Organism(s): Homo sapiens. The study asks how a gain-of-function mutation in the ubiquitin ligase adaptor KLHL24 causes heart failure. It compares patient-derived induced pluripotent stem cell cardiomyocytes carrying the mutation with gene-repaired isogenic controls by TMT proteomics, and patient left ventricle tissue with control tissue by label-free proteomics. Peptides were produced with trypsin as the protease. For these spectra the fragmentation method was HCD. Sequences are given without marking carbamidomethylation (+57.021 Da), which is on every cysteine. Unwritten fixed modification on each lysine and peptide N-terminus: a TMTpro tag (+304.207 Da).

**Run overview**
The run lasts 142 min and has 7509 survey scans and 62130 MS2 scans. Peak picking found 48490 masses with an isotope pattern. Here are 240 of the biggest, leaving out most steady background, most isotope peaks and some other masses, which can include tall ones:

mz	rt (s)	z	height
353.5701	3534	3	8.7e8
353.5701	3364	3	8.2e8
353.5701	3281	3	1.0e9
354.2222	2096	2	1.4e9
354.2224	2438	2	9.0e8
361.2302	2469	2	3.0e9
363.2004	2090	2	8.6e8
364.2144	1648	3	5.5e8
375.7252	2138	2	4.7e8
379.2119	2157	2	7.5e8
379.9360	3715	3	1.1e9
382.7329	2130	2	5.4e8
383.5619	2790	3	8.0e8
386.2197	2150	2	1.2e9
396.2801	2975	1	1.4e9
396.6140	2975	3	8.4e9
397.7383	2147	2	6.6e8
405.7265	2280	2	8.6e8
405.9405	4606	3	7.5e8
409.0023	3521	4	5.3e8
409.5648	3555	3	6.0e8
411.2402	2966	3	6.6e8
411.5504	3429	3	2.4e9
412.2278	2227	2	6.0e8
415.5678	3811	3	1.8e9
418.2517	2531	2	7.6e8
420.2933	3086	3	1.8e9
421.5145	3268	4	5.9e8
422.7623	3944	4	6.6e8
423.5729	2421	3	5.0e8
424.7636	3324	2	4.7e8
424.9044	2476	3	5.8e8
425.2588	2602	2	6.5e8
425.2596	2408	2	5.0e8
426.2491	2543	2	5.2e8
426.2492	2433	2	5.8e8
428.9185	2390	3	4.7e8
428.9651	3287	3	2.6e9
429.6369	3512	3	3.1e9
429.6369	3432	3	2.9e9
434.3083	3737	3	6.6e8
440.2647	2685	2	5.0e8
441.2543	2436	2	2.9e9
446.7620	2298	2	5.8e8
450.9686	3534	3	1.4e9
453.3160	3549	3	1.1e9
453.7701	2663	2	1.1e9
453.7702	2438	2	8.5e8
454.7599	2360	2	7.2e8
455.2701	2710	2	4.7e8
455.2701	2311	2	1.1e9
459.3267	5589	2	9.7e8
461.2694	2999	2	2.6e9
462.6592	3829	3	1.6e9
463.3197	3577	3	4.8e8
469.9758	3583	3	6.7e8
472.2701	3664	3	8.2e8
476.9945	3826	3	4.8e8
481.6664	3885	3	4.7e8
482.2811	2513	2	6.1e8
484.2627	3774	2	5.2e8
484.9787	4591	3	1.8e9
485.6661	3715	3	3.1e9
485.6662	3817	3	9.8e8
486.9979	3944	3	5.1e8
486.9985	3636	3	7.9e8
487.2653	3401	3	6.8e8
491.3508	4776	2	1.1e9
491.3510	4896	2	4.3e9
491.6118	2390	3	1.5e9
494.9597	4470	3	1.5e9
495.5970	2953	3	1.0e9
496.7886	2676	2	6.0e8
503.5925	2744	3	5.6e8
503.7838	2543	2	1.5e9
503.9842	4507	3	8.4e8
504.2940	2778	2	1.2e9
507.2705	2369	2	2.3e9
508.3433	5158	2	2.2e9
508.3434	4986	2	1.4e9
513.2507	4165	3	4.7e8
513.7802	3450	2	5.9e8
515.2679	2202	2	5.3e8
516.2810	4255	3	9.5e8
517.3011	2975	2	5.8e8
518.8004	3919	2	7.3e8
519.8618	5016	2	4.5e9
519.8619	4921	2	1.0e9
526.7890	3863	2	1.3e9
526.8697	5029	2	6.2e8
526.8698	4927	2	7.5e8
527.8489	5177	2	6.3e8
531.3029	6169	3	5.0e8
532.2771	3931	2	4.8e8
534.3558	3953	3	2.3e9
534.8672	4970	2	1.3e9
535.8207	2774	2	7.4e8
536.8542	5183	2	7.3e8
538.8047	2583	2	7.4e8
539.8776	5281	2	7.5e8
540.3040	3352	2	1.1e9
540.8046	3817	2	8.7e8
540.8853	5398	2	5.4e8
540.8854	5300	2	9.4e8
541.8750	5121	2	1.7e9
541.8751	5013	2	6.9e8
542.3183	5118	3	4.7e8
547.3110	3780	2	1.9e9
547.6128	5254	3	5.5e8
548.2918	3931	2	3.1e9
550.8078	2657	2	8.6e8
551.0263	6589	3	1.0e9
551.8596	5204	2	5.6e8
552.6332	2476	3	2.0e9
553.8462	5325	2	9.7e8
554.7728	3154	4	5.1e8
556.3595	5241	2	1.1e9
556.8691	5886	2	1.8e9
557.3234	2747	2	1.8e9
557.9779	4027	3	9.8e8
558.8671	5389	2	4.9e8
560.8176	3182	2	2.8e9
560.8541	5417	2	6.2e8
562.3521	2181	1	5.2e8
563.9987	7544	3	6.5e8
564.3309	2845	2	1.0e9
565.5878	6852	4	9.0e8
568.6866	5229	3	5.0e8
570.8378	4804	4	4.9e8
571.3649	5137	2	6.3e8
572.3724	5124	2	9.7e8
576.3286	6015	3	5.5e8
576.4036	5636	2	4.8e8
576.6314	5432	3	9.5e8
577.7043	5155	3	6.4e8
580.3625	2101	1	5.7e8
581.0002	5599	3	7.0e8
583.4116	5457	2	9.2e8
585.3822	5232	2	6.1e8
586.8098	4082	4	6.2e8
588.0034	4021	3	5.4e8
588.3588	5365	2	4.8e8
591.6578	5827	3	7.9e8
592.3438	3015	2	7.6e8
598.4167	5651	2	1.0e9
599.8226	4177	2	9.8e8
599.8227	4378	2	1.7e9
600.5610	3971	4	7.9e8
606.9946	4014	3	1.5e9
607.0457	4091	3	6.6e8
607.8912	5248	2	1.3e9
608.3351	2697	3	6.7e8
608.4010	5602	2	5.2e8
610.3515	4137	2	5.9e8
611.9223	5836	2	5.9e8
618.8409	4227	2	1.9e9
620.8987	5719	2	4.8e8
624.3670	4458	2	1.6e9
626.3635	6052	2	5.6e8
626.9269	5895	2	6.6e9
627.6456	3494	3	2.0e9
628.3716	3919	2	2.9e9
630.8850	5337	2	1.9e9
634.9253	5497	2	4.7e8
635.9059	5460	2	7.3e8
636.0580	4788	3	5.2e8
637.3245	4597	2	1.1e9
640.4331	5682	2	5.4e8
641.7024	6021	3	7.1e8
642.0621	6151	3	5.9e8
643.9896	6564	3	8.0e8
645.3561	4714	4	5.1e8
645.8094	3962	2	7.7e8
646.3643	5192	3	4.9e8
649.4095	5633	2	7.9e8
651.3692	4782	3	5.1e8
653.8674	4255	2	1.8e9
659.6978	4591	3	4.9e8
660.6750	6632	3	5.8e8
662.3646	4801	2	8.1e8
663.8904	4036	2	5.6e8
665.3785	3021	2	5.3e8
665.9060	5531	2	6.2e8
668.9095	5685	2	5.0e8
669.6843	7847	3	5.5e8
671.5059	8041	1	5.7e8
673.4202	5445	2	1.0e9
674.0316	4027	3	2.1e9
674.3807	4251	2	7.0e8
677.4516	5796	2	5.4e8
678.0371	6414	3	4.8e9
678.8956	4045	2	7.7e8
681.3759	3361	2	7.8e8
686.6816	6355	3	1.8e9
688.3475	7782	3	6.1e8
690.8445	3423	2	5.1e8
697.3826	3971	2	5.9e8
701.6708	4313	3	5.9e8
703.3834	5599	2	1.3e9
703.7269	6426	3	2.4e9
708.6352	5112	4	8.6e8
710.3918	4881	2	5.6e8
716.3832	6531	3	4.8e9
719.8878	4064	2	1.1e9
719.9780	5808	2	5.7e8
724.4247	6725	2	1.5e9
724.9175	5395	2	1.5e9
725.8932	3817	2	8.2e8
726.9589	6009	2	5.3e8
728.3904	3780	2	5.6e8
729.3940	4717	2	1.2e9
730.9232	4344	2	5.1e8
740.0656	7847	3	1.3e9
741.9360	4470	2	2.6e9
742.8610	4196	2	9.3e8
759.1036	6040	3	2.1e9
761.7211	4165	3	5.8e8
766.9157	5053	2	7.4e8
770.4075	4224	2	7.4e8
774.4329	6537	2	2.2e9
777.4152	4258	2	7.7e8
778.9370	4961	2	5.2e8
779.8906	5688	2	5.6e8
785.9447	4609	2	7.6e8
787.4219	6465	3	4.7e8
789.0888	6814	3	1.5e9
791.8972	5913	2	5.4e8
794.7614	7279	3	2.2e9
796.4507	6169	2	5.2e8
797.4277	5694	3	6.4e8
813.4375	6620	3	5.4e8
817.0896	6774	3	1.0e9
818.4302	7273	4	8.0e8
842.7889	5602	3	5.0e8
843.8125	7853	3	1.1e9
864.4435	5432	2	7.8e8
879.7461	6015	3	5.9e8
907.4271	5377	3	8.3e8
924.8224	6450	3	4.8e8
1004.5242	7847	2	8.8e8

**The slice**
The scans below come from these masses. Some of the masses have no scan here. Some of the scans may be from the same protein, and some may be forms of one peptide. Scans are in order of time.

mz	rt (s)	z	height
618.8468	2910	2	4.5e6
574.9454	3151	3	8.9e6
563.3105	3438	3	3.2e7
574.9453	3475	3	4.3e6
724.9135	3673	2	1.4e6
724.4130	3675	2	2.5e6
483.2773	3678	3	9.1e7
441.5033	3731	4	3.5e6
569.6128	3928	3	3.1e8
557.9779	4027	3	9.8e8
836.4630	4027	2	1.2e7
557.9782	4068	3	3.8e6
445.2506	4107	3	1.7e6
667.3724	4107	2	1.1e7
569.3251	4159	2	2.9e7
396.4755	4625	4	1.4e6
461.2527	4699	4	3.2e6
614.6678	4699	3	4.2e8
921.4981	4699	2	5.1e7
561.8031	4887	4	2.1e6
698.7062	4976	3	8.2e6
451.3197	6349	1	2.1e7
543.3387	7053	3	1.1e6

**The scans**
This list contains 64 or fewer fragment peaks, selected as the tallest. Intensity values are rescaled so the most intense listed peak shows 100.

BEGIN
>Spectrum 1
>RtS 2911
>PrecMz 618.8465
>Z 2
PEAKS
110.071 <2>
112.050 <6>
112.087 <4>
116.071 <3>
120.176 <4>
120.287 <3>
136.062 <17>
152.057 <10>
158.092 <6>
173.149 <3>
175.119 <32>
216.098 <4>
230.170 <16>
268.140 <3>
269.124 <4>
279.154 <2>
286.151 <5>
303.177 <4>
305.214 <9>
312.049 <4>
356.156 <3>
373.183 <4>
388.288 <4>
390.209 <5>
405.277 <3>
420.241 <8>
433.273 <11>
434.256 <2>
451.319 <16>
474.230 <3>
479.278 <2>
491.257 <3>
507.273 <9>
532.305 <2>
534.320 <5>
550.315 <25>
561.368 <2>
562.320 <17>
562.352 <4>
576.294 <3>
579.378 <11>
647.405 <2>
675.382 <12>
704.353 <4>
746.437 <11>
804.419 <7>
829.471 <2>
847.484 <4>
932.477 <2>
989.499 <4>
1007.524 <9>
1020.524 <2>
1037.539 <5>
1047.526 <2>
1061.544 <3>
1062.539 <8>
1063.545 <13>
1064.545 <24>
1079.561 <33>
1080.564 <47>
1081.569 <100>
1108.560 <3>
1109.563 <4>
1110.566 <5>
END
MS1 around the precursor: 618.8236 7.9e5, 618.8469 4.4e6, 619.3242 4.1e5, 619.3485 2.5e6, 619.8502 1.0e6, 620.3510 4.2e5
Best hit: QELATSQR (confidence 99%)
Source protein: Huntingtin-interacting protein 1 (HIP1, O00291)
Peaks accounted for: 112.087 R-NH3 immonium; 158.092 y1-NH3; 175.119 y1; 286.151 y2-NH3; 303.177 y2; 305.214 tag ion; 373.183 y3-NH3; 390.209 y3; 405.277 a1; 433.273 b1; 474.230 y4-NH3; 491.257 y4; 534.320 a2; 562.320 b2; 647.405 a3; 675.382 y6; 746.437 b4; 804.419 y7; 829.471 b5-H2O; 847.484 b5

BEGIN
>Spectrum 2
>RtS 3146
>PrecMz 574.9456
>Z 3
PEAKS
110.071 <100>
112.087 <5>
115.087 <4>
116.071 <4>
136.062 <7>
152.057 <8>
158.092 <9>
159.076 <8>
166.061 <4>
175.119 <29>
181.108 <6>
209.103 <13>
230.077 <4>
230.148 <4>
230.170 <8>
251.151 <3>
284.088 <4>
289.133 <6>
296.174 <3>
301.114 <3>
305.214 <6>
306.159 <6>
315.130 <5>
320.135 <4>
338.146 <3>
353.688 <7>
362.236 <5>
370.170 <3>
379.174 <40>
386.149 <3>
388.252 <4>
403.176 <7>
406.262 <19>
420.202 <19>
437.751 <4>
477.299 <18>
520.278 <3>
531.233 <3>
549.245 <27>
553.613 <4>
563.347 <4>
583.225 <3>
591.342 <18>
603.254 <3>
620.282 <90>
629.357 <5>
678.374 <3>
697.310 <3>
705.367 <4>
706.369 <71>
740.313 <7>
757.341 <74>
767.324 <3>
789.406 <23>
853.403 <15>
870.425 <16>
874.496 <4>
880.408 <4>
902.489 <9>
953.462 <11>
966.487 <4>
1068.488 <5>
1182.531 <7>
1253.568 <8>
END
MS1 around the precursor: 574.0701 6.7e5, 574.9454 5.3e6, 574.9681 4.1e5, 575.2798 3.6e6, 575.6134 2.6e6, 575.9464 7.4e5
Best hit: TANDM(+15.99)IHAENMR (confidence 99%)
Source protein: Moesin (MSN, P26038)
Peaks accounted for: 110.071 H immonium; 112.087 R-NH3 immonium; 158.092 y1-NH3; 175.119 y1; 181.108 int. HA-CO; 209.103 int. HA; 230.077 int. ND; 251.151 int. IH; 289.133 y2-NH3; 301.114 int. AND; 305.214 tag ion; 306.159 y2; 315.130 int. AEN; 320.135 int. HAE-H2O; 338.146 int. HAE; 370.170 y6-H2O++; 379.174 y6++; 403.176 y3-NH3; 406.262 b1; 420.202 y3; 477.299 b2; 531.233 y4-H2O; 549.245 y4; 553.613 p-CH4SO+++; 563.347 a3; 591.342 b3; 603.254 y5-NH3; 620.282 y5; 678.374 a4; 706.369 b4; 740.313 y6-NH3; 757.341 y6; 789.406 b5-CH4SO; 853.403 b5; 870.425 y7; 902.489 b6-CH4SO; 953.462 y8-CH4SO; 966.487 b6; 1068.488 y9-CH4SO; 1182.531 y10-CH4SO; 1253.568 y11-CH4SO

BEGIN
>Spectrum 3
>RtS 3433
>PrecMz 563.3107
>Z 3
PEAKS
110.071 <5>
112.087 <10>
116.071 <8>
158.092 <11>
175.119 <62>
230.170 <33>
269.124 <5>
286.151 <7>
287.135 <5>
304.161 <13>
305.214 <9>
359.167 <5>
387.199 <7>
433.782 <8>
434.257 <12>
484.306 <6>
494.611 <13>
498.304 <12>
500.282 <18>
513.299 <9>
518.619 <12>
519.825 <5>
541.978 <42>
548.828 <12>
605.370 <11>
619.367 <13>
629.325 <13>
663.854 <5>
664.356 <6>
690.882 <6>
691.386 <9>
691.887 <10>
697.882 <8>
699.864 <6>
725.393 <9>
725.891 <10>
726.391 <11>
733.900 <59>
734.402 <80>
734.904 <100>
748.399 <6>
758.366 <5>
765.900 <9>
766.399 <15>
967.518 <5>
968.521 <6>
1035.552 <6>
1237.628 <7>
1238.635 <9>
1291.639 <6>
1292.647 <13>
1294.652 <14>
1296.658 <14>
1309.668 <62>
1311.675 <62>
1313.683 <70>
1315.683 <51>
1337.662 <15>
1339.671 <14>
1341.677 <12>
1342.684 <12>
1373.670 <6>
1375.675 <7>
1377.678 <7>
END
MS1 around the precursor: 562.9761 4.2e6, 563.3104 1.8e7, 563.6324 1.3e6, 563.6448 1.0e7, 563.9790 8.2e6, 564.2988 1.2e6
Best hit: EKEELM(+15.99)ER (confidence 90%)
Source protein: Moesin (MSN, P26038) (or a close relative)
Peaks accounted for: 112.087 R-NH3 immonium; 158.092 y1-NH3; 175.119 y1; 286.151 y2-H2O; 287.135 y2-NH3; 304.161 y2; 305.214 tag ion; 387.199 y3-CH4SO; 433.782 b2++; 434.257 b1; 498.304 b3++; 500.282 y4-CH4SO; 541.978 p-CH4SO+++; 619.367 b5++; 629.325 y5-CH4SO; 748.399 b7-H2O++; 758.366 y6-CH4SO

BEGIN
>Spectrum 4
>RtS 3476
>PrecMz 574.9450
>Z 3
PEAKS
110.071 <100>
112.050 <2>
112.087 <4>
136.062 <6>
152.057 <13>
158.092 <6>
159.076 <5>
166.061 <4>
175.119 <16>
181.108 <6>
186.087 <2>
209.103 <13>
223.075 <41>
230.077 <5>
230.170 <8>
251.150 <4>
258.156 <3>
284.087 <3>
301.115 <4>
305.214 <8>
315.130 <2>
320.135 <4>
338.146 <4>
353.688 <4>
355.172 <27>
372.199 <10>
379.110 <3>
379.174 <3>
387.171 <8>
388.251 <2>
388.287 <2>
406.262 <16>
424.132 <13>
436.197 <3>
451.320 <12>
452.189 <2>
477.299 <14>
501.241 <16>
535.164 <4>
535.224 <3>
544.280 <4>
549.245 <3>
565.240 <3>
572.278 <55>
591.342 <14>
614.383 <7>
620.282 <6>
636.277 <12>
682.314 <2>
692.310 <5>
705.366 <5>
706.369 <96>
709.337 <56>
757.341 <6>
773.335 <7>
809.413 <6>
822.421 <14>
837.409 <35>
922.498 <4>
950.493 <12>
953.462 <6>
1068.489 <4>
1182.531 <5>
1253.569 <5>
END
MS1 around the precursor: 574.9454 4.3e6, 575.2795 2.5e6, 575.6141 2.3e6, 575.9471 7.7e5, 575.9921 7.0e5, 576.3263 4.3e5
Same precursor as scan 2, but 6 min later. A modification may sit on another residue here, which would move the fragments between the two sites. Recurring here: that scan's b1, b2, b3, b4 and y1.
Best hit: TANDMIHAENM(+15.99)R (confidence 99%)
Source protein: Moesin (MSN, P26038)
Peaks accounted for: 110.071 H immonium; 112.087 R-NH3 immonium; 158.092 y1-NH3; 175.119 y1; 181.108 int. HA-CO; 186.087 int. AN; 209.103 int. HA; 230.077 int. ND; 251.150 int. IH; 258.156 y2-CH4SO; 301.115 int. AND; 305.214 tag ion; 315.130 int. AEN; 320.135 int. HAE-H2O; 338.146 int. HAE; 355.172 y6-CH4SO++; 372.199 y3-CH4SO; 387.171 y6++; 406.262 b1; 436.197 y3; 452.189 int. HAEN; 477.299 b2; 501.241 y4-CH4SO; 544.280 b7++; 565.240 y4; 572.278 y5-CH4SO; 591.342 b3; 636.277 y5; 706.369 b4; 709.337 y6-CH4SO; 773.335 y6; 809.413 a5; 822.421 y7-CH4SO; 837.409 b5; 922.498 a6; 950.493 b6; 953.462 y8-CH4SO; 1068.489 y9-CH4SO; 1182.531 y10-CH4SO; 1253.569 y11-CH4SO

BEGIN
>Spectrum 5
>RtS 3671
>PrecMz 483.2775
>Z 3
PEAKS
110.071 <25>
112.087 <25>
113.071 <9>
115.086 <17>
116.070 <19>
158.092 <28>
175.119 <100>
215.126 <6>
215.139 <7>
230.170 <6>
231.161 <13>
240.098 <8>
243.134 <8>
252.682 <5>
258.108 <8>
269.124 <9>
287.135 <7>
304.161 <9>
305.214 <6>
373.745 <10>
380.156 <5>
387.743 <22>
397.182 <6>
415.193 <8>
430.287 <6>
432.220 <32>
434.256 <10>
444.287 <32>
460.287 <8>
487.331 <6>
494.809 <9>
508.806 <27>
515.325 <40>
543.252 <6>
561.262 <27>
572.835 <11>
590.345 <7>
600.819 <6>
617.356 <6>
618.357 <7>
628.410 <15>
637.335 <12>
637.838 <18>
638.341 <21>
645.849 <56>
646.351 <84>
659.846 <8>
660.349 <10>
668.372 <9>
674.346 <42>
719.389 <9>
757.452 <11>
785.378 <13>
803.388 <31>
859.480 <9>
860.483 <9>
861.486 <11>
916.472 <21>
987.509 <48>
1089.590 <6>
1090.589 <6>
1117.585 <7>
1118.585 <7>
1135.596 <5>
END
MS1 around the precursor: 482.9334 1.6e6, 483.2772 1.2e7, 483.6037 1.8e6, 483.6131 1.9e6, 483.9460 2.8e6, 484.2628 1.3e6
Best hit: RALELEQER (confidence 99%)
Source protein: Moesin (MSN, P26038)
Peaks accounted for: 112.087 R-NH3 immonium; 158.092 y1-NH3; 175.119 y1; 215.139 int. LE-CO; 231.161 b1++; 240.098 int. EQ-H2O; 243.134 int. LE; 258.108 int. EQ; 287.135 y2-NH3; 304.161 y2; 305.214 tag ion; 387.743 b4++; 415.193 y3-NH3; 432.220 y3; 444.287 b5++; 508.806 b6++; 515.325 b2-NH3; 543.252 y4-H2O; 561.262 y4; 572.835 b7++; 628.410 b3-NH3; 674.346 y5; 757.452 b4-NH3; 785.378 y6-H2O; 803.388 y6; 916.472 y7; 987.509 y8

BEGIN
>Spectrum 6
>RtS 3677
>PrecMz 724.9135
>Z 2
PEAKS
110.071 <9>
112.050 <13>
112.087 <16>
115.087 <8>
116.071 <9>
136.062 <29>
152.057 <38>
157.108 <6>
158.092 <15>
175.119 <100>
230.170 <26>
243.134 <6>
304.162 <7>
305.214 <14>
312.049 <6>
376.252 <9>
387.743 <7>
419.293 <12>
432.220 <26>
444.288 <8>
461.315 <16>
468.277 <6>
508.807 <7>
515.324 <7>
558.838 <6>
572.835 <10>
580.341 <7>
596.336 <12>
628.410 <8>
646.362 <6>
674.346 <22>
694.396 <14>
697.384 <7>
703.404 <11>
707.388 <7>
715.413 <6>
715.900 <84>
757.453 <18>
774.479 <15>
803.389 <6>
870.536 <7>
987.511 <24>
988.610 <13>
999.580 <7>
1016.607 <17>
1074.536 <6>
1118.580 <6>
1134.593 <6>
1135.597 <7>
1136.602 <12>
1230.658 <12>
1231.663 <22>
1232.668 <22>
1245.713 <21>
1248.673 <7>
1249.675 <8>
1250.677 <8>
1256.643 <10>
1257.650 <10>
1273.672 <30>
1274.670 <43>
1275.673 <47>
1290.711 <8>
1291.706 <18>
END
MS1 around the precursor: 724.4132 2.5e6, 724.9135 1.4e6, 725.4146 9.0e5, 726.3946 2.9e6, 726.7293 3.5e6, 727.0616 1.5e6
Best hit: RALELEQER as its M+1 isotope (confidence 99%)
Source protein: Moesin (MSN, P26038)
Peaks accounted for: 112.087 R-NH3 immonium; 157.108 y1-H2O; 158.092 y1-NH3; 175.119 y1; 243.134 int. LE; 304.162 y2; 305.214 tag ion; 387.743 b4++; 432.220 y3; 444.288 b5++; 461.315 b1; 508.807 b6++; 515.324 b2-NH3; 572.835 b7++; 628.410 b3-NH3; 674.346 y5; 715.413 p-H2O++; 715.900 p-NH3++; 757.453 b4-NH3; 774.479 b4; 803.389 y6; 870.536 b5-NH3; 987.511 y8; 988.610 a6; 999.580 b6-NH3; 1016.607 b6

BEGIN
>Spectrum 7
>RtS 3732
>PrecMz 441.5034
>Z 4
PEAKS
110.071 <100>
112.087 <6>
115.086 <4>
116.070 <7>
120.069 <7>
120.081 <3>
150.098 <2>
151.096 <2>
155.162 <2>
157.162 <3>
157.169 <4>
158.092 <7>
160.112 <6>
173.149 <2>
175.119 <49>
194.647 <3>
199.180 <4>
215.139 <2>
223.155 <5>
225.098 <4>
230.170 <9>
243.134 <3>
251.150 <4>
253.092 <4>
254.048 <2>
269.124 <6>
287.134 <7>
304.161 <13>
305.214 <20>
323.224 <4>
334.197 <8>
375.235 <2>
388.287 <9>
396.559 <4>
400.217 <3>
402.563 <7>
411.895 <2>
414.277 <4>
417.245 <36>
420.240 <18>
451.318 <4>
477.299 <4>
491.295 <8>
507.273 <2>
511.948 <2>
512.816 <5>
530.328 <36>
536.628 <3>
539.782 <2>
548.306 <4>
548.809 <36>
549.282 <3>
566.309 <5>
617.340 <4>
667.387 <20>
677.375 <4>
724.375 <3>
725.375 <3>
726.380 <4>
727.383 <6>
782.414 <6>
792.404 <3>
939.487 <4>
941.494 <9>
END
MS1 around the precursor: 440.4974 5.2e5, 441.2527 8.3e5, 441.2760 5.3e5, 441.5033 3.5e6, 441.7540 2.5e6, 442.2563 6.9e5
Best hit: DEKDHLIER (confidence 99%)
Source protein: Huntingtin-interacting protein 1 (HIP1, O00291)
Peaks accounted for: 110.071 H immonium; 112.087 R-NH3 immonium; 158.092 y1-NH3; 175.119 y1; 215.139 int. IE-CO; 223.155 int. HL-CO; 225.098 int. DH-CO; 243.134 int. IE; 251.150 int. HL; 253.092 int. DH; 287.134 y2-NH3; 304.161 y2; 305.214 tag ion; 334.197 y5++; 400.217 y3-NH3; 411.895 b5+++; 417.245 y3; 420.240 b1; 491.295 b3++; 530.328 y4; 548.809 b4++; 549.282 b2; 617.340 b5++; 667.387 y5; 677.375 int. EKD; 782.414 y6

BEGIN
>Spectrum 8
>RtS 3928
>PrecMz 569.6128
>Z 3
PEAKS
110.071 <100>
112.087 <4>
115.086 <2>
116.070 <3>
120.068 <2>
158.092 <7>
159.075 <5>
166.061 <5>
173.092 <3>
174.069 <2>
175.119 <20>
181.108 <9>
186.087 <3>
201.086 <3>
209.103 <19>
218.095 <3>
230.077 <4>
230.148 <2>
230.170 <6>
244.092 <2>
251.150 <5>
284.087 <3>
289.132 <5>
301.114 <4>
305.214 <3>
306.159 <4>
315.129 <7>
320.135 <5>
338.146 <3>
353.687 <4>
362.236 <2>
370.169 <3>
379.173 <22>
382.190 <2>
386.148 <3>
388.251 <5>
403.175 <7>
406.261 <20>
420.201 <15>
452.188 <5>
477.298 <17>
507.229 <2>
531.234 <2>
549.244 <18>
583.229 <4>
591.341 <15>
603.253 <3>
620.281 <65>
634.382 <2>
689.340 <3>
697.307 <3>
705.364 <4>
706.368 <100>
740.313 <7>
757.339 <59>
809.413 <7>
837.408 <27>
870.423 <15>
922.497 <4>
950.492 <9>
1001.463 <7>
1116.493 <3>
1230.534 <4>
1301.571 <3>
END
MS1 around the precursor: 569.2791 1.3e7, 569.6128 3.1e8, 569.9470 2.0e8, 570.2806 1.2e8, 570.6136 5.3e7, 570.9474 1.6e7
Against scan 4, the neutral mass is about 16.00 Da lighter. Recurring here: that scan's b1, b2, b3, b4, b5, b6 and y1. Moved by the same mass, divided by the ion's charge: scan 4's y3 to 420.201, y4 to 549.244, y5 to 620.281, y6 to 757.339, y6++ to 379.173.
Best hit: TANDMIHAENMR (confidence 99%)
Source protein: Moesin (MSN, P26038)
Peaks accounted for: 110.071 H immonium; 112.087 R-NH3 immonium; 158.092 y1-NH3; 173.092 int. AE-CO; 175.119 y1; 181.108 int. HA-CO; 186.087 int. AN; 201.086 int. AE; 209.103 int. HA; 230.077 int. ND; 244.092 int. EN; 251.150 int. IH; 289.132 y2-NH3; 301.114 int. AND; 305.214 tag ion; 306.159 y2; 315.129 int. AEN; 320.135 int. HAE-H2O; 338.146 int. HAE; 370.169 y6-H2O++; 379.173 y6++; 382.190 int. MIH; 403.175 y3-NH3; 406.261 b1; 420.201 y3; 452.188 int. HAEN; 477.298 b2; 531.234 y4-H2O; 549.244 y4; 591.341 b3; 603.253 y5-NH3; 620.281 y5; 689.340 b4-NH3; 706.368 b4; 740.313 y6-NH3; 757.339 y6; 809.413 a5; 837.408 b5; 870.423 y7; 922.497 a6; 950.492 b6; 1001.463 y8; 1116.493 y9; 1230.534 y10; 1301.571 y11

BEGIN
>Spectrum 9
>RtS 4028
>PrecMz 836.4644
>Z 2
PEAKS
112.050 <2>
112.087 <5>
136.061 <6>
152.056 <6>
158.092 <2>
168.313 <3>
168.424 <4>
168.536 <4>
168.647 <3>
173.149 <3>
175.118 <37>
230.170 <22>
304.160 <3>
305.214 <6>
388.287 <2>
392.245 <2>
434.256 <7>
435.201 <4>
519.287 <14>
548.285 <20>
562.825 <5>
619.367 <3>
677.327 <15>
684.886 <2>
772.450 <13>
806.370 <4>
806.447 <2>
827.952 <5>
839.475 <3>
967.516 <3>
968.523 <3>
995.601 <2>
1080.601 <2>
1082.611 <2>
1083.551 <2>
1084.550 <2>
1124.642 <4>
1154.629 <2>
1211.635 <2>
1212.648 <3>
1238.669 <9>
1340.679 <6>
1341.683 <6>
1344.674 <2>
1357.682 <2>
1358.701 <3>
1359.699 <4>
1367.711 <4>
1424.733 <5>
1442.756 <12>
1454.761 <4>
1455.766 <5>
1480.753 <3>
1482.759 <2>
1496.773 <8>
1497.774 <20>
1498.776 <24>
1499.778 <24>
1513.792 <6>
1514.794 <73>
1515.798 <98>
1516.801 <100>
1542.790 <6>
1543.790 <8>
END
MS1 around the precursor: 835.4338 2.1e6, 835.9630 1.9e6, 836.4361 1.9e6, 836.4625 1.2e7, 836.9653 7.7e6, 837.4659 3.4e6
Against scan 3, the neutral mass is about 16.00 Da lighter. The peaks in common include scan 3's b1, b5++, y1 and y2.
Best hit: EKEELMER (confidence 99%)
Source protein: Moesin (MSN, P26038) (or a close relative)
Peaks accounted for: 112.087 R-NH3 immonium; 158.092 y1-NH3; 175.118 y1; 304.160 y2; 305.214 tag ion; 434.256 b1; 435.201 y3; 548.285 y4; 562.825 b4++; 619.367 b5++; 677.327 y5; 684.886 b6++; 806.370 y6; 827.952 p-NH3++; 995.601 b3; 1124.642 b4; 1238.669 y7

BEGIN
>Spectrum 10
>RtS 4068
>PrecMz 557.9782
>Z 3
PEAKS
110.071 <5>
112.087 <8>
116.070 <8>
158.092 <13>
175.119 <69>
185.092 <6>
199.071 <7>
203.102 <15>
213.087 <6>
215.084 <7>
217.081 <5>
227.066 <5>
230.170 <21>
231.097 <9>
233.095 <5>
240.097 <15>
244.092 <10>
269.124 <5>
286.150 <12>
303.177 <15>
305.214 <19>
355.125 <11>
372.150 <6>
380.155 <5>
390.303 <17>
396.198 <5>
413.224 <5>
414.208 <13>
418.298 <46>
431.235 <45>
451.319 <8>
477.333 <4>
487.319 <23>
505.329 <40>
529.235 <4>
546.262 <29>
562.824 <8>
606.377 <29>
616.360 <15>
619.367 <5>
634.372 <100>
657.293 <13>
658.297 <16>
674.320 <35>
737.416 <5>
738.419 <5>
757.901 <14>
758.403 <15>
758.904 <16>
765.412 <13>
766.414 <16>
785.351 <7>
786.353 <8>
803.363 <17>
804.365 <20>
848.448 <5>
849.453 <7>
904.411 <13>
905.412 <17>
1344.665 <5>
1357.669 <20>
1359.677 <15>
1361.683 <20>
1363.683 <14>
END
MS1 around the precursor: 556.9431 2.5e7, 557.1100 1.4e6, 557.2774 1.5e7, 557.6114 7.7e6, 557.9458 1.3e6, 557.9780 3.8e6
Same neutral mass as scan 9, in a different charge state. The peaks in common include scan 9's b4++, b5++ and y1.
Best hit: EKEELMER (confidence 90%)
Source protein: Moesin (MSN, P26038) (or a close relative)
Peaks accounted for: 112.087 R-NH3 immonium; 158.092 y1-NH3; 175.119 y1; 286.150 y2-H2O; 305.214 tag ion; 562.824 b4++; 619.367 b5++
Likely co-fragmented peptide: LSEMTEQDQQR [z=3] - 303.177 y2; 431.235 y3; 505.329 b2; 546.262 y4; 634.372 b3; 674.320 y5; 765.412 b4; 803.363 y6; 904.411 y7

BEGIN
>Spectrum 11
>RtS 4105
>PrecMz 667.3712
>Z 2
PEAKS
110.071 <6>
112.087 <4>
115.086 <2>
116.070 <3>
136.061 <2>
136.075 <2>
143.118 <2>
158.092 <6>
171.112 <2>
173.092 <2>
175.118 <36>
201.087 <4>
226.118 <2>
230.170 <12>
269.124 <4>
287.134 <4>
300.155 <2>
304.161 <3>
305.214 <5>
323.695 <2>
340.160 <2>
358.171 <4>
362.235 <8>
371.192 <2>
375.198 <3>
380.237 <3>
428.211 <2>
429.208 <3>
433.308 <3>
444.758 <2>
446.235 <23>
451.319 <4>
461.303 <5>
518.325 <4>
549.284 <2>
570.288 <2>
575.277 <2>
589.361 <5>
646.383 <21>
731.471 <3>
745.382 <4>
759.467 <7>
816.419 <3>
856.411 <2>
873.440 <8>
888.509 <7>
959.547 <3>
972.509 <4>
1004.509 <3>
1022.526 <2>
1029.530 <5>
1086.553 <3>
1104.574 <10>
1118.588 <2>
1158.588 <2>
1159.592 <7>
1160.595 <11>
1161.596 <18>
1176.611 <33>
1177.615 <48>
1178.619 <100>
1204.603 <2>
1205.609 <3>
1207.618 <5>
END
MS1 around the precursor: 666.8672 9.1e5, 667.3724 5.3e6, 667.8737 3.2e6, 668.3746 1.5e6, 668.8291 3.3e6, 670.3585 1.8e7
Best hit: GVGAGLEAAER (confidence 99%)
Source protein: Huntingtin-interacting protein 1 (HIP1, O00291)
Peaks accounted for: 112.087 R-NH3 immonium; 158.092 y1-NH3; 175.118 y1; 287.134 y2-NH3; 300.155 int. GLE; 304.161 y2; 305.214 tag ion; 358.171 y3-NH3; 362.235 b1; 371.192 int. AGLE; 375.198 y3; 429.208 y4-NH3; 433.308 a2; 446.235 y4; 461.303 b2; 518.325 b3; 575.277 y5; 589.361 b4; 646.383 b5; 731.471 a6; 745.382 y7; 759.467 b6; 816.419 y8; 856.411 y9-NH3; 873.440 y9; 888.509 b7; 959.547 b8; 972.509 y10

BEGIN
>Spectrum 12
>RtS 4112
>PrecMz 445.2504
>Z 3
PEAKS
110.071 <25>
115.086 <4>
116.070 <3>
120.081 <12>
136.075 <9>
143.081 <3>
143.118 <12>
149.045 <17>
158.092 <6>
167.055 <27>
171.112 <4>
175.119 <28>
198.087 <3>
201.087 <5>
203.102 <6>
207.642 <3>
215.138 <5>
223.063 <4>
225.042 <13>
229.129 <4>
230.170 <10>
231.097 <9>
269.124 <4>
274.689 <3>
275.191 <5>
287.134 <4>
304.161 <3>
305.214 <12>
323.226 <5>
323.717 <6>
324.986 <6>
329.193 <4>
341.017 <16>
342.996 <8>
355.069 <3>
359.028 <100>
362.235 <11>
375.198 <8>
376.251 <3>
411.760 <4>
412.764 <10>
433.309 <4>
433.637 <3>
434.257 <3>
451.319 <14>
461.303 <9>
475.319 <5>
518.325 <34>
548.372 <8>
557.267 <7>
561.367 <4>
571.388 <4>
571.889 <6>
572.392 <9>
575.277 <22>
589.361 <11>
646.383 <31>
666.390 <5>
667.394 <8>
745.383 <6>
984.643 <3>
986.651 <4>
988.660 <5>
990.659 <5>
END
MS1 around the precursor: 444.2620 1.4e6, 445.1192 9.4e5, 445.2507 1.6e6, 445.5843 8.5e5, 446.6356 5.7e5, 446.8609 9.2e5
The same neutral mass as scan 11, at another charge and at about the same time. Recurring here: that scan's b3, b4, b5, y1, y2, y3, y5 and y7.
Best hit: GVGAGLEAAER (confidence 99%)
Source protein: Huntingtin-interacting protein 1 (HIP1, O00291)
Peaks accounted for: 158.092 y1-NH3; 175.119 y1; 287.134 y2-NH3; 304.161 y2; 305.214 tag ion; 362.235 b1; 375.198 y3; 433.309 a2; 461.303 b2; 518.325 b3; 557.267 y5-H2O; 561.367 a4; 575.277 y5; 589.361 b4; 646.383 b5; 745.383 y7

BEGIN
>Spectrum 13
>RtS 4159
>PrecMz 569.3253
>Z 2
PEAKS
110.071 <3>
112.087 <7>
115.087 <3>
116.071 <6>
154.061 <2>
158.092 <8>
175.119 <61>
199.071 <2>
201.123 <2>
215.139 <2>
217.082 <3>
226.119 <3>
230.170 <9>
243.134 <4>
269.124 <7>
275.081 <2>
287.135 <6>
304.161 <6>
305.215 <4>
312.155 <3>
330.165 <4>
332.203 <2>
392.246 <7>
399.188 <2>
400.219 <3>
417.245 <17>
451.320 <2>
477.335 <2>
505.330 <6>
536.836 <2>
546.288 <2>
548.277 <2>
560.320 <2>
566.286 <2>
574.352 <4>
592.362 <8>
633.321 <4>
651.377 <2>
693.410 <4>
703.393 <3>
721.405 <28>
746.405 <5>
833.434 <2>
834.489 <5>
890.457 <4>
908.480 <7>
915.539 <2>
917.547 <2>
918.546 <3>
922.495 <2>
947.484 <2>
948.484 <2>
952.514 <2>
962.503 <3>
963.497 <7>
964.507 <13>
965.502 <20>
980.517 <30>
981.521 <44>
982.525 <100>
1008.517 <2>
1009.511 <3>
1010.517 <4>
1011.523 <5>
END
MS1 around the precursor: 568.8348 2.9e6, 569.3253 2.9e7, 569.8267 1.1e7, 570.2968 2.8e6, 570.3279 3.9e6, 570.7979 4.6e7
Best hit: SLSEIER (confidence 55%); else SLSELER (confidence 45%)
The sequence fits with Ile and with Leu.
Source protein: Huntingtin-interacting protein 1 (HIP1, O00291) (or a close relative)
Peaks accounted for (top candidate): 112.087 R-NH3 immonium; 158.092 y1-NH3; 175.119 y1; 287.135 y2-NH3; 304.161 y2; 305.215 tag ion; 312.155 int. LSE-H2O; 330.165 int. LSE; 392.246 b1; 400.219 y3-NH3; 417.245 y3; 477.335 a2; 505.330 b2; 546.288 y4; 560.320 p-H2O++; 574.352 b3-H2O; 592.362 b3; 633.321 y5; 693.410 a4; 703.393 b4-H2O; 721.405 b4; 746.405 y6; 834.489 b5

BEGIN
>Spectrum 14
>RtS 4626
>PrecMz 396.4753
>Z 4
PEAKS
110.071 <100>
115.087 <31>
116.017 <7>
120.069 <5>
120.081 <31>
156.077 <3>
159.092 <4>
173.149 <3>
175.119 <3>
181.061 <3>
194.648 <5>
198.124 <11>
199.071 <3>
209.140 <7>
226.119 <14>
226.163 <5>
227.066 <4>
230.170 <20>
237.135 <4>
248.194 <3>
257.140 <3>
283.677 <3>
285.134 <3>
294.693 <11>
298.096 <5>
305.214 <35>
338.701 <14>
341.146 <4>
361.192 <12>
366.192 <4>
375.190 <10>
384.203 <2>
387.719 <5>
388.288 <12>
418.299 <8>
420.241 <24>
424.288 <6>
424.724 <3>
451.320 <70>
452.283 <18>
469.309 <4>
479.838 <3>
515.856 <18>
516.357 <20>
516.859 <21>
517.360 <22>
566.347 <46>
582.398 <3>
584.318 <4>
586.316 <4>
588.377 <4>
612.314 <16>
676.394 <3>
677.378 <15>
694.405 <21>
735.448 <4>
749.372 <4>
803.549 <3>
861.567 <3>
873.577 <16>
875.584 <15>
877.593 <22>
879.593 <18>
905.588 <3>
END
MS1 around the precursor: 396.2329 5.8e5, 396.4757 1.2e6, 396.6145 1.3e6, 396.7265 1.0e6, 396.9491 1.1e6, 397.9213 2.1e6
Best hit: FCHVFHK (confidence 99%)
Source protein: Huntingtin-interacting protein 1 (HIP1, O00291)
Peaks accounted for: 110.071 H immonium; 120.081 F immonium; 226.163 y1++; 294.693 y2++; 305.214 tag ion; 375.190 b3++; 384.203 int. HVF; 424.288 a1; 424.724 b4++; 451.320 y1; 452.283 b1; 584.318 a2; 588.377 y2; 612.314 b2; 735.448 y3; 749.372 b3

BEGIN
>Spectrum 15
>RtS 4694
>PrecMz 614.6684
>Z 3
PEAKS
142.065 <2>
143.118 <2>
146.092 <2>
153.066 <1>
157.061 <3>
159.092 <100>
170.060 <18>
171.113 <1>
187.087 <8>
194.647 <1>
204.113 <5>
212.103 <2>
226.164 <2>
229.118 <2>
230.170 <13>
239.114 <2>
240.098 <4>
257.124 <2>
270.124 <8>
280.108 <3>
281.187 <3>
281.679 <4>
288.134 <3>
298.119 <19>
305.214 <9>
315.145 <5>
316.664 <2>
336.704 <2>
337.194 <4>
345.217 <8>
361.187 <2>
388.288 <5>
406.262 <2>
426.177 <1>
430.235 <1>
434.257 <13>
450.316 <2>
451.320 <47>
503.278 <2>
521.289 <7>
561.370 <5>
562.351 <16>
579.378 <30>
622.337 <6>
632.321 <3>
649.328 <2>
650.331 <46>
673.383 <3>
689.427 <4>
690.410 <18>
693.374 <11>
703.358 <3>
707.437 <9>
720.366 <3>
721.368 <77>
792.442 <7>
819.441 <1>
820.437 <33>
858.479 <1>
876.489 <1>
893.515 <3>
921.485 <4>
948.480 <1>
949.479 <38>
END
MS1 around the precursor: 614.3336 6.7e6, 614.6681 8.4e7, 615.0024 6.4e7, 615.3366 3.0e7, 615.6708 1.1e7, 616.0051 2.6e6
Best hit: ESEAVEWQQK (confidence 99%)
Source protein: Moesin (MSN, P26038)
Peaks accounted for: 143.118 int. AV-CO; 159.092 W immonium; 171.113 int. AV; 226.164 y1++; 229.118 int. VE; 257.124 int. QQ; 281.679 y2-NH3++; 305.214 tag ion; 315.145 int. WQ; 406.262 a1; 434.257 b1; 451.320 y1; 503.278 b2-H2O; 521.289 b2; 561.370 y2-H2O; 562.351 y2-NH3; 579.378 y2; 622.337 a3; 632.321 b3-H2O; 650.331 b3; 689.427 y3-H2O; 690.410 y3-NH3; 693.374 a4; 703.358 b4-H2O; 707.437 y3; 721.368 b4; 792.442 a5; 820.437 b5; 876.489 y4-NH3; 893.515 y4; 921.485 a6; 949.479 b6

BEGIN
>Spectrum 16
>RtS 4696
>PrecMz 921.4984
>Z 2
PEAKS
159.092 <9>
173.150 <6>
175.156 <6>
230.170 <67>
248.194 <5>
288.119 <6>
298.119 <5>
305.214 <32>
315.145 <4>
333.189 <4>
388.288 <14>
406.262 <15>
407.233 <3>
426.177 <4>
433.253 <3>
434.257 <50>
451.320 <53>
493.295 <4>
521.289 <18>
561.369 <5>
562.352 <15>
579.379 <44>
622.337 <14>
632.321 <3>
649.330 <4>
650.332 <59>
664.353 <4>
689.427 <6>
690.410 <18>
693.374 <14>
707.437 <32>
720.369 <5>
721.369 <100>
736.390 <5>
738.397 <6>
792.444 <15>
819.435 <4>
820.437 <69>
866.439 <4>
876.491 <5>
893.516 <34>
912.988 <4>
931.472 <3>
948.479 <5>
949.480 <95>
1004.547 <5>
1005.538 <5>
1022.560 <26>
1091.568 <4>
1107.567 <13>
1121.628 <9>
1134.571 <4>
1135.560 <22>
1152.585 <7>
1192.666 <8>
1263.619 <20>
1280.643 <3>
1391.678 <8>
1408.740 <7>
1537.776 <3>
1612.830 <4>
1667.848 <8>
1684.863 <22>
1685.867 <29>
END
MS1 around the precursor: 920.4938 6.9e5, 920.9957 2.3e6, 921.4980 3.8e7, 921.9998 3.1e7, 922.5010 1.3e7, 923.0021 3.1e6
The same neutral mass as scan 15, at another charge and at about the same time. Shared peaks include that scan's b3, b4, b5, b6, y1, y2, y3 and y4.
Best hit: ESEAVEWQQK (confidence 99%)
Source protein: Moesin (MSN, P26038)
Peaks accounted for: 159.092 W immonium; 288.119 int. SEA; 305.214 tag ion; 315.145 int. WQ; 406.262 a1; 434.257 b1; 451.320 y1; 493.295 a2; 521.289 b2; 561.369 y2-H2O; 562.352 y2-NH3; 579.379 y2; 622.337 a3; 632.321 b3-H2O; 650.332 b3; 689.427 y3-H2O; 690.410 y3-NH3; 693.374 a4; 707.437 y3; 721.369 b4; 792.444 a5; 820.437 b5; 876.491 y4-NH3; 893.516 y4; 912.988 p-NH3++; 931.472 b6-H2O; 949.480 b6; 1004.547 y5-H2O; 1005.538 y5-NH3; 1022.560 y5; 1107.567 a7; 1121.628 y6; 1135.560 b7; 1192.666 y7; 1263.619 b8; 1391.678 b9; 1408.740 y9

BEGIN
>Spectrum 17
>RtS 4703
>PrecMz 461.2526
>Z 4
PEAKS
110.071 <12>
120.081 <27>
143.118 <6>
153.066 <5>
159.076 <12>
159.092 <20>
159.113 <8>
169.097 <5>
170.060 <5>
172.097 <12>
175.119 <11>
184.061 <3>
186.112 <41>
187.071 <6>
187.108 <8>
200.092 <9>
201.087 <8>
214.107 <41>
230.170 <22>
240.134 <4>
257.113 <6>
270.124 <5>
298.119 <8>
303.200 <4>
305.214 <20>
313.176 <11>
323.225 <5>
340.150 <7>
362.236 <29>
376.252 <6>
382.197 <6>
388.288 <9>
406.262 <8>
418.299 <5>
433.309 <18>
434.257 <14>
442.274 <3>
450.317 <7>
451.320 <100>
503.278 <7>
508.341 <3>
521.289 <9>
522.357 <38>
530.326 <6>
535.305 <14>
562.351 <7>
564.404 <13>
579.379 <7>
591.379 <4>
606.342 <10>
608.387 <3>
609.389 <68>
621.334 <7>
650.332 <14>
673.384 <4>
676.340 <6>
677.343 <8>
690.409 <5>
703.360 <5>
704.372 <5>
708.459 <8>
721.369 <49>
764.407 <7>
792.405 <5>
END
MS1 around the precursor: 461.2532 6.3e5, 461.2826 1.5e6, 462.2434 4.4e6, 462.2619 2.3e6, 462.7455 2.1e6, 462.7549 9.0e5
The same neutral mass as scan 16, at another charge and at about the same time. The peaks in common include scan 16's b1, b2, b3, b4, y1 and y2.
Best hit: ESEAVEWQQK (confidence 99%)
Source protein: Moesin (MSN, P26038)
Peaks accounted for: 159.092 W immonium; 305.214 tag ion; 406.262 a1; 433.309 y1-H2O; 434.257 b1; 451.320 y1; 503.278 b2-H2O; 521.289 b2; 562.351 y2-NH3; 579.379 y2; 650.332 b3; 690.409 y3-NH3; 703.360 b4-H2O; 721.369 b4

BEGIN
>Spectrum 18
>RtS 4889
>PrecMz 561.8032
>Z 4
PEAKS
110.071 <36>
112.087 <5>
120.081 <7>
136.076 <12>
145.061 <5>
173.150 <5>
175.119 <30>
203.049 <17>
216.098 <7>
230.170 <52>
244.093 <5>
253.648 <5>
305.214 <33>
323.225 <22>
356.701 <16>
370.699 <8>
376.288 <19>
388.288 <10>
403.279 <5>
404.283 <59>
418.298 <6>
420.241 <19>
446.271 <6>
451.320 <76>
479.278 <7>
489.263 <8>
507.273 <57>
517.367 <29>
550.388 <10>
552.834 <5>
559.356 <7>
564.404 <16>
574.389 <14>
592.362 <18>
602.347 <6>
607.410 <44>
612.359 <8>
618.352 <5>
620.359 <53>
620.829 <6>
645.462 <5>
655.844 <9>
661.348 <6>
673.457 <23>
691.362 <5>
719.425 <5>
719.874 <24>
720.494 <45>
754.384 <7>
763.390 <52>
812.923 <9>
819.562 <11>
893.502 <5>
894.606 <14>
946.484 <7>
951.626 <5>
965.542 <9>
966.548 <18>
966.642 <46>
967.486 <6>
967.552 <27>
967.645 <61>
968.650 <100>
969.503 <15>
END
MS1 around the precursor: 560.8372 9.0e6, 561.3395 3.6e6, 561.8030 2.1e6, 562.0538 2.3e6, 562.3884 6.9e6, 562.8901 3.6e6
Best hit: DSLVSGAAHREEELSALR (confidence 99%)
Source protein: Huntingtin-interacting protein 1 (HIP1, O00291)
Peaks accounted for: 110.071 H immonium; 112.087 R-NH3 immonium; 175.119 y1; 216.098 int. SGA; 305.214 tag ion; 420.241 b1; 446.271 y4; 479.278 a2; 489.263 b2-H2O; 507.273 b2; 559.356 y5; 592.362 a3; 602.347 b3-H2O; 620.359 b3; 655.844 y11++; 691.362 y12++; 719.425 b4; 719.874 y13++; 754.384 y14-H2O++; 763.390 y14++; 812.923 y15++; 946.484 y8

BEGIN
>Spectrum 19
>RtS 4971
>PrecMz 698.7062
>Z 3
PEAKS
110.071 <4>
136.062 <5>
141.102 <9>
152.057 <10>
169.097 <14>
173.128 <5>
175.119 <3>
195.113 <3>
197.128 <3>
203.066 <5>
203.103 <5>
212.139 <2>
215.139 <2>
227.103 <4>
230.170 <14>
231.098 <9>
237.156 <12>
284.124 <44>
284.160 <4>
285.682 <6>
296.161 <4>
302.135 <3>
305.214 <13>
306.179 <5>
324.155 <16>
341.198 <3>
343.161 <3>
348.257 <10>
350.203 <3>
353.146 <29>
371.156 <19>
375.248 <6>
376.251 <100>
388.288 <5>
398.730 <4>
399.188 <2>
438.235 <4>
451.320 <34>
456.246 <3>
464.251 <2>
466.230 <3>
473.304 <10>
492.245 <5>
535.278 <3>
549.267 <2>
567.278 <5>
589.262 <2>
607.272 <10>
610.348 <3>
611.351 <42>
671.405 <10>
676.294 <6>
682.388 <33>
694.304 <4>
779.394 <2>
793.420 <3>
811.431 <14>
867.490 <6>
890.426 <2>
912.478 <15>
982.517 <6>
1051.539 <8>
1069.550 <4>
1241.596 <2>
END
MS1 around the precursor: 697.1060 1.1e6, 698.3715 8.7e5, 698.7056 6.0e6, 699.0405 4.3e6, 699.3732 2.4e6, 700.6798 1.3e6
Best hit: APPEPADSLTEACK (confidence 99%)
Source protein: Huntingtin-interacting protein 1 (HIP1, O00291)
Peaks accounted for: 141.102 int. PA-CO; 169.097 int. PA; 195.113 int. PP; 197.128 int. LT-H2O; 203.066 int. DS; 203.103 int. TE-CO; 215.139 int. LT; 227.103 int. PE; 231.098 int. TE; 284.124 int. PAD; 302.135 int. TEA; 305.214 tag ion; 306.179 y2++; 324.155 int. PPE; 348.257 a1; 371.156 int. PADS; 376.251 b1; 451.320 y1; 473.304 b2; 492.245 int. PPEPA; 607.272 int. PPEPAD; 611.351 y2; 682.388 y3; 793.420 y4-H2O; 811.431 y4; 867.490 b6; 912.478 y5; 982.517 b7; 1051.539 b8-H2O; 1069.550 b8

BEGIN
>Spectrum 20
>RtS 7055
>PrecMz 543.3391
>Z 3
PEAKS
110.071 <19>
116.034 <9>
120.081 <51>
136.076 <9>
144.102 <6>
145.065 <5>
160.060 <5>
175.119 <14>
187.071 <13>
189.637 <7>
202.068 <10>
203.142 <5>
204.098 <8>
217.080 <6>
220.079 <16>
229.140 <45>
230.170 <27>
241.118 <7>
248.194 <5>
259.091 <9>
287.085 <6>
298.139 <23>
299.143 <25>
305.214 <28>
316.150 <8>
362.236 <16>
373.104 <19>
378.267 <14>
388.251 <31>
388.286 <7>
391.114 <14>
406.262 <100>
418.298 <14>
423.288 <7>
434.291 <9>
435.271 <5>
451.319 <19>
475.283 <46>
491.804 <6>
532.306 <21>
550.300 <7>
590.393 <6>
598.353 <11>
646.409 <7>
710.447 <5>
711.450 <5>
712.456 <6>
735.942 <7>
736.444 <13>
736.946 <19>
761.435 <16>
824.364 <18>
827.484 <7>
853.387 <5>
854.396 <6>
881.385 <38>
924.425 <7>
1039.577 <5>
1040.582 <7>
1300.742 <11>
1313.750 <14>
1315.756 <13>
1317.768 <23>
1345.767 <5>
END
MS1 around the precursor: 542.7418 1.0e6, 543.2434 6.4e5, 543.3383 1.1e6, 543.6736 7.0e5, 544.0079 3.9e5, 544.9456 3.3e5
Best hit: LLDDLFRK (confidence 90%)
Source protein: Apoptotic chromatin condensation inducer in the nucleus (ACIN1, Q9UKV3)
Peaks accounted for: 120.081 F immonium; 305.214 tag ion; 418.298 b1; 434.291 y4++; 451.319 y1; 491.804 y5++; 590.393 y2-NH3; 646.409 b3; 761.435 b4

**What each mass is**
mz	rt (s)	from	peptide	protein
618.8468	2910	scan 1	QELATSQR	HIP1
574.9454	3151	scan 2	TANDM(+15.99)IHAENMR	MSN
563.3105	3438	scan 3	EKEELM(+15.99)ER	MSN (or a close relative)
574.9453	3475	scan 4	TANDMIHAENM(+15.99)R	MSN
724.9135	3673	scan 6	RALELEQER as its M+1 isotope	MSN
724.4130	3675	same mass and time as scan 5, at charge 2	RALELEQER	MSN
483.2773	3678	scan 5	RALELEQER	MSN
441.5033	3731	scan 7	DEKDHLIER	HIP1
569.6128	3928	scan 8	TANDMIHAENMR	MSN
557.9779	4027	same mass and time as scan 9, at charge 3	EKEELMER	MSN (or a close relative)
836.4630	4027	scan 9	EKEELMER	MSN (or a close relative)
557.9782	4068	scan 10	EKEELMER	MSN (or a close relative)
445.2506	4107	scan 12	GVGAGLEAAER	HIP1
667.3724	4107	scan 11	GVGAGLEAAER	HIP1
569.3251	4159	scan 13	SLSEIER (I or L uncertain)	HIP1 (or a close relative)
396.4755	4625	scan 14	FCHVFHK	HIP1
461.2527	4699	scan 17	ESEAVEWQQK	MSN
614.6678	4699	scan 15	ESEAVEWQQK	MSN
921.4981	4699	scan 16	ESEAVEWQQK	MSN
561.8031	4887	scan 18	DSLVSGAAHREEELSALR	HIP1
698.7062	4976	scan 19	APPEPADSLTEACK	HIP1
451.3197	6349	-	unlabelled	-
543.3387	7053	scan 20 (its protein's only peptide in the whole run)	LLDDLFRK	ACIN1 (rests on one peptide)

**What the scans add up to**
- Scans 1, 7, 11, 12, 13, 14, 18 and 19: 7 peptides of Huntingtin-interacting protein 1 (HIP1, O00291). These scans cover residues 23-33, 95-101, 371-379, 453-459, 540-547, 578-595 and 713-726 of its 1037 residues. 1 of the peptides could also come from a close relative.
- Scans 2, 3, 4, 5, 6, 8, 9, 10, 15, 16 and 17: 4 peptides of Moesin (MSN, P26038). These scans cover residues 343-350, 371-379, 439-448 and 539-550 of its 577 residues. 1 of the peptides could also come from a close relative.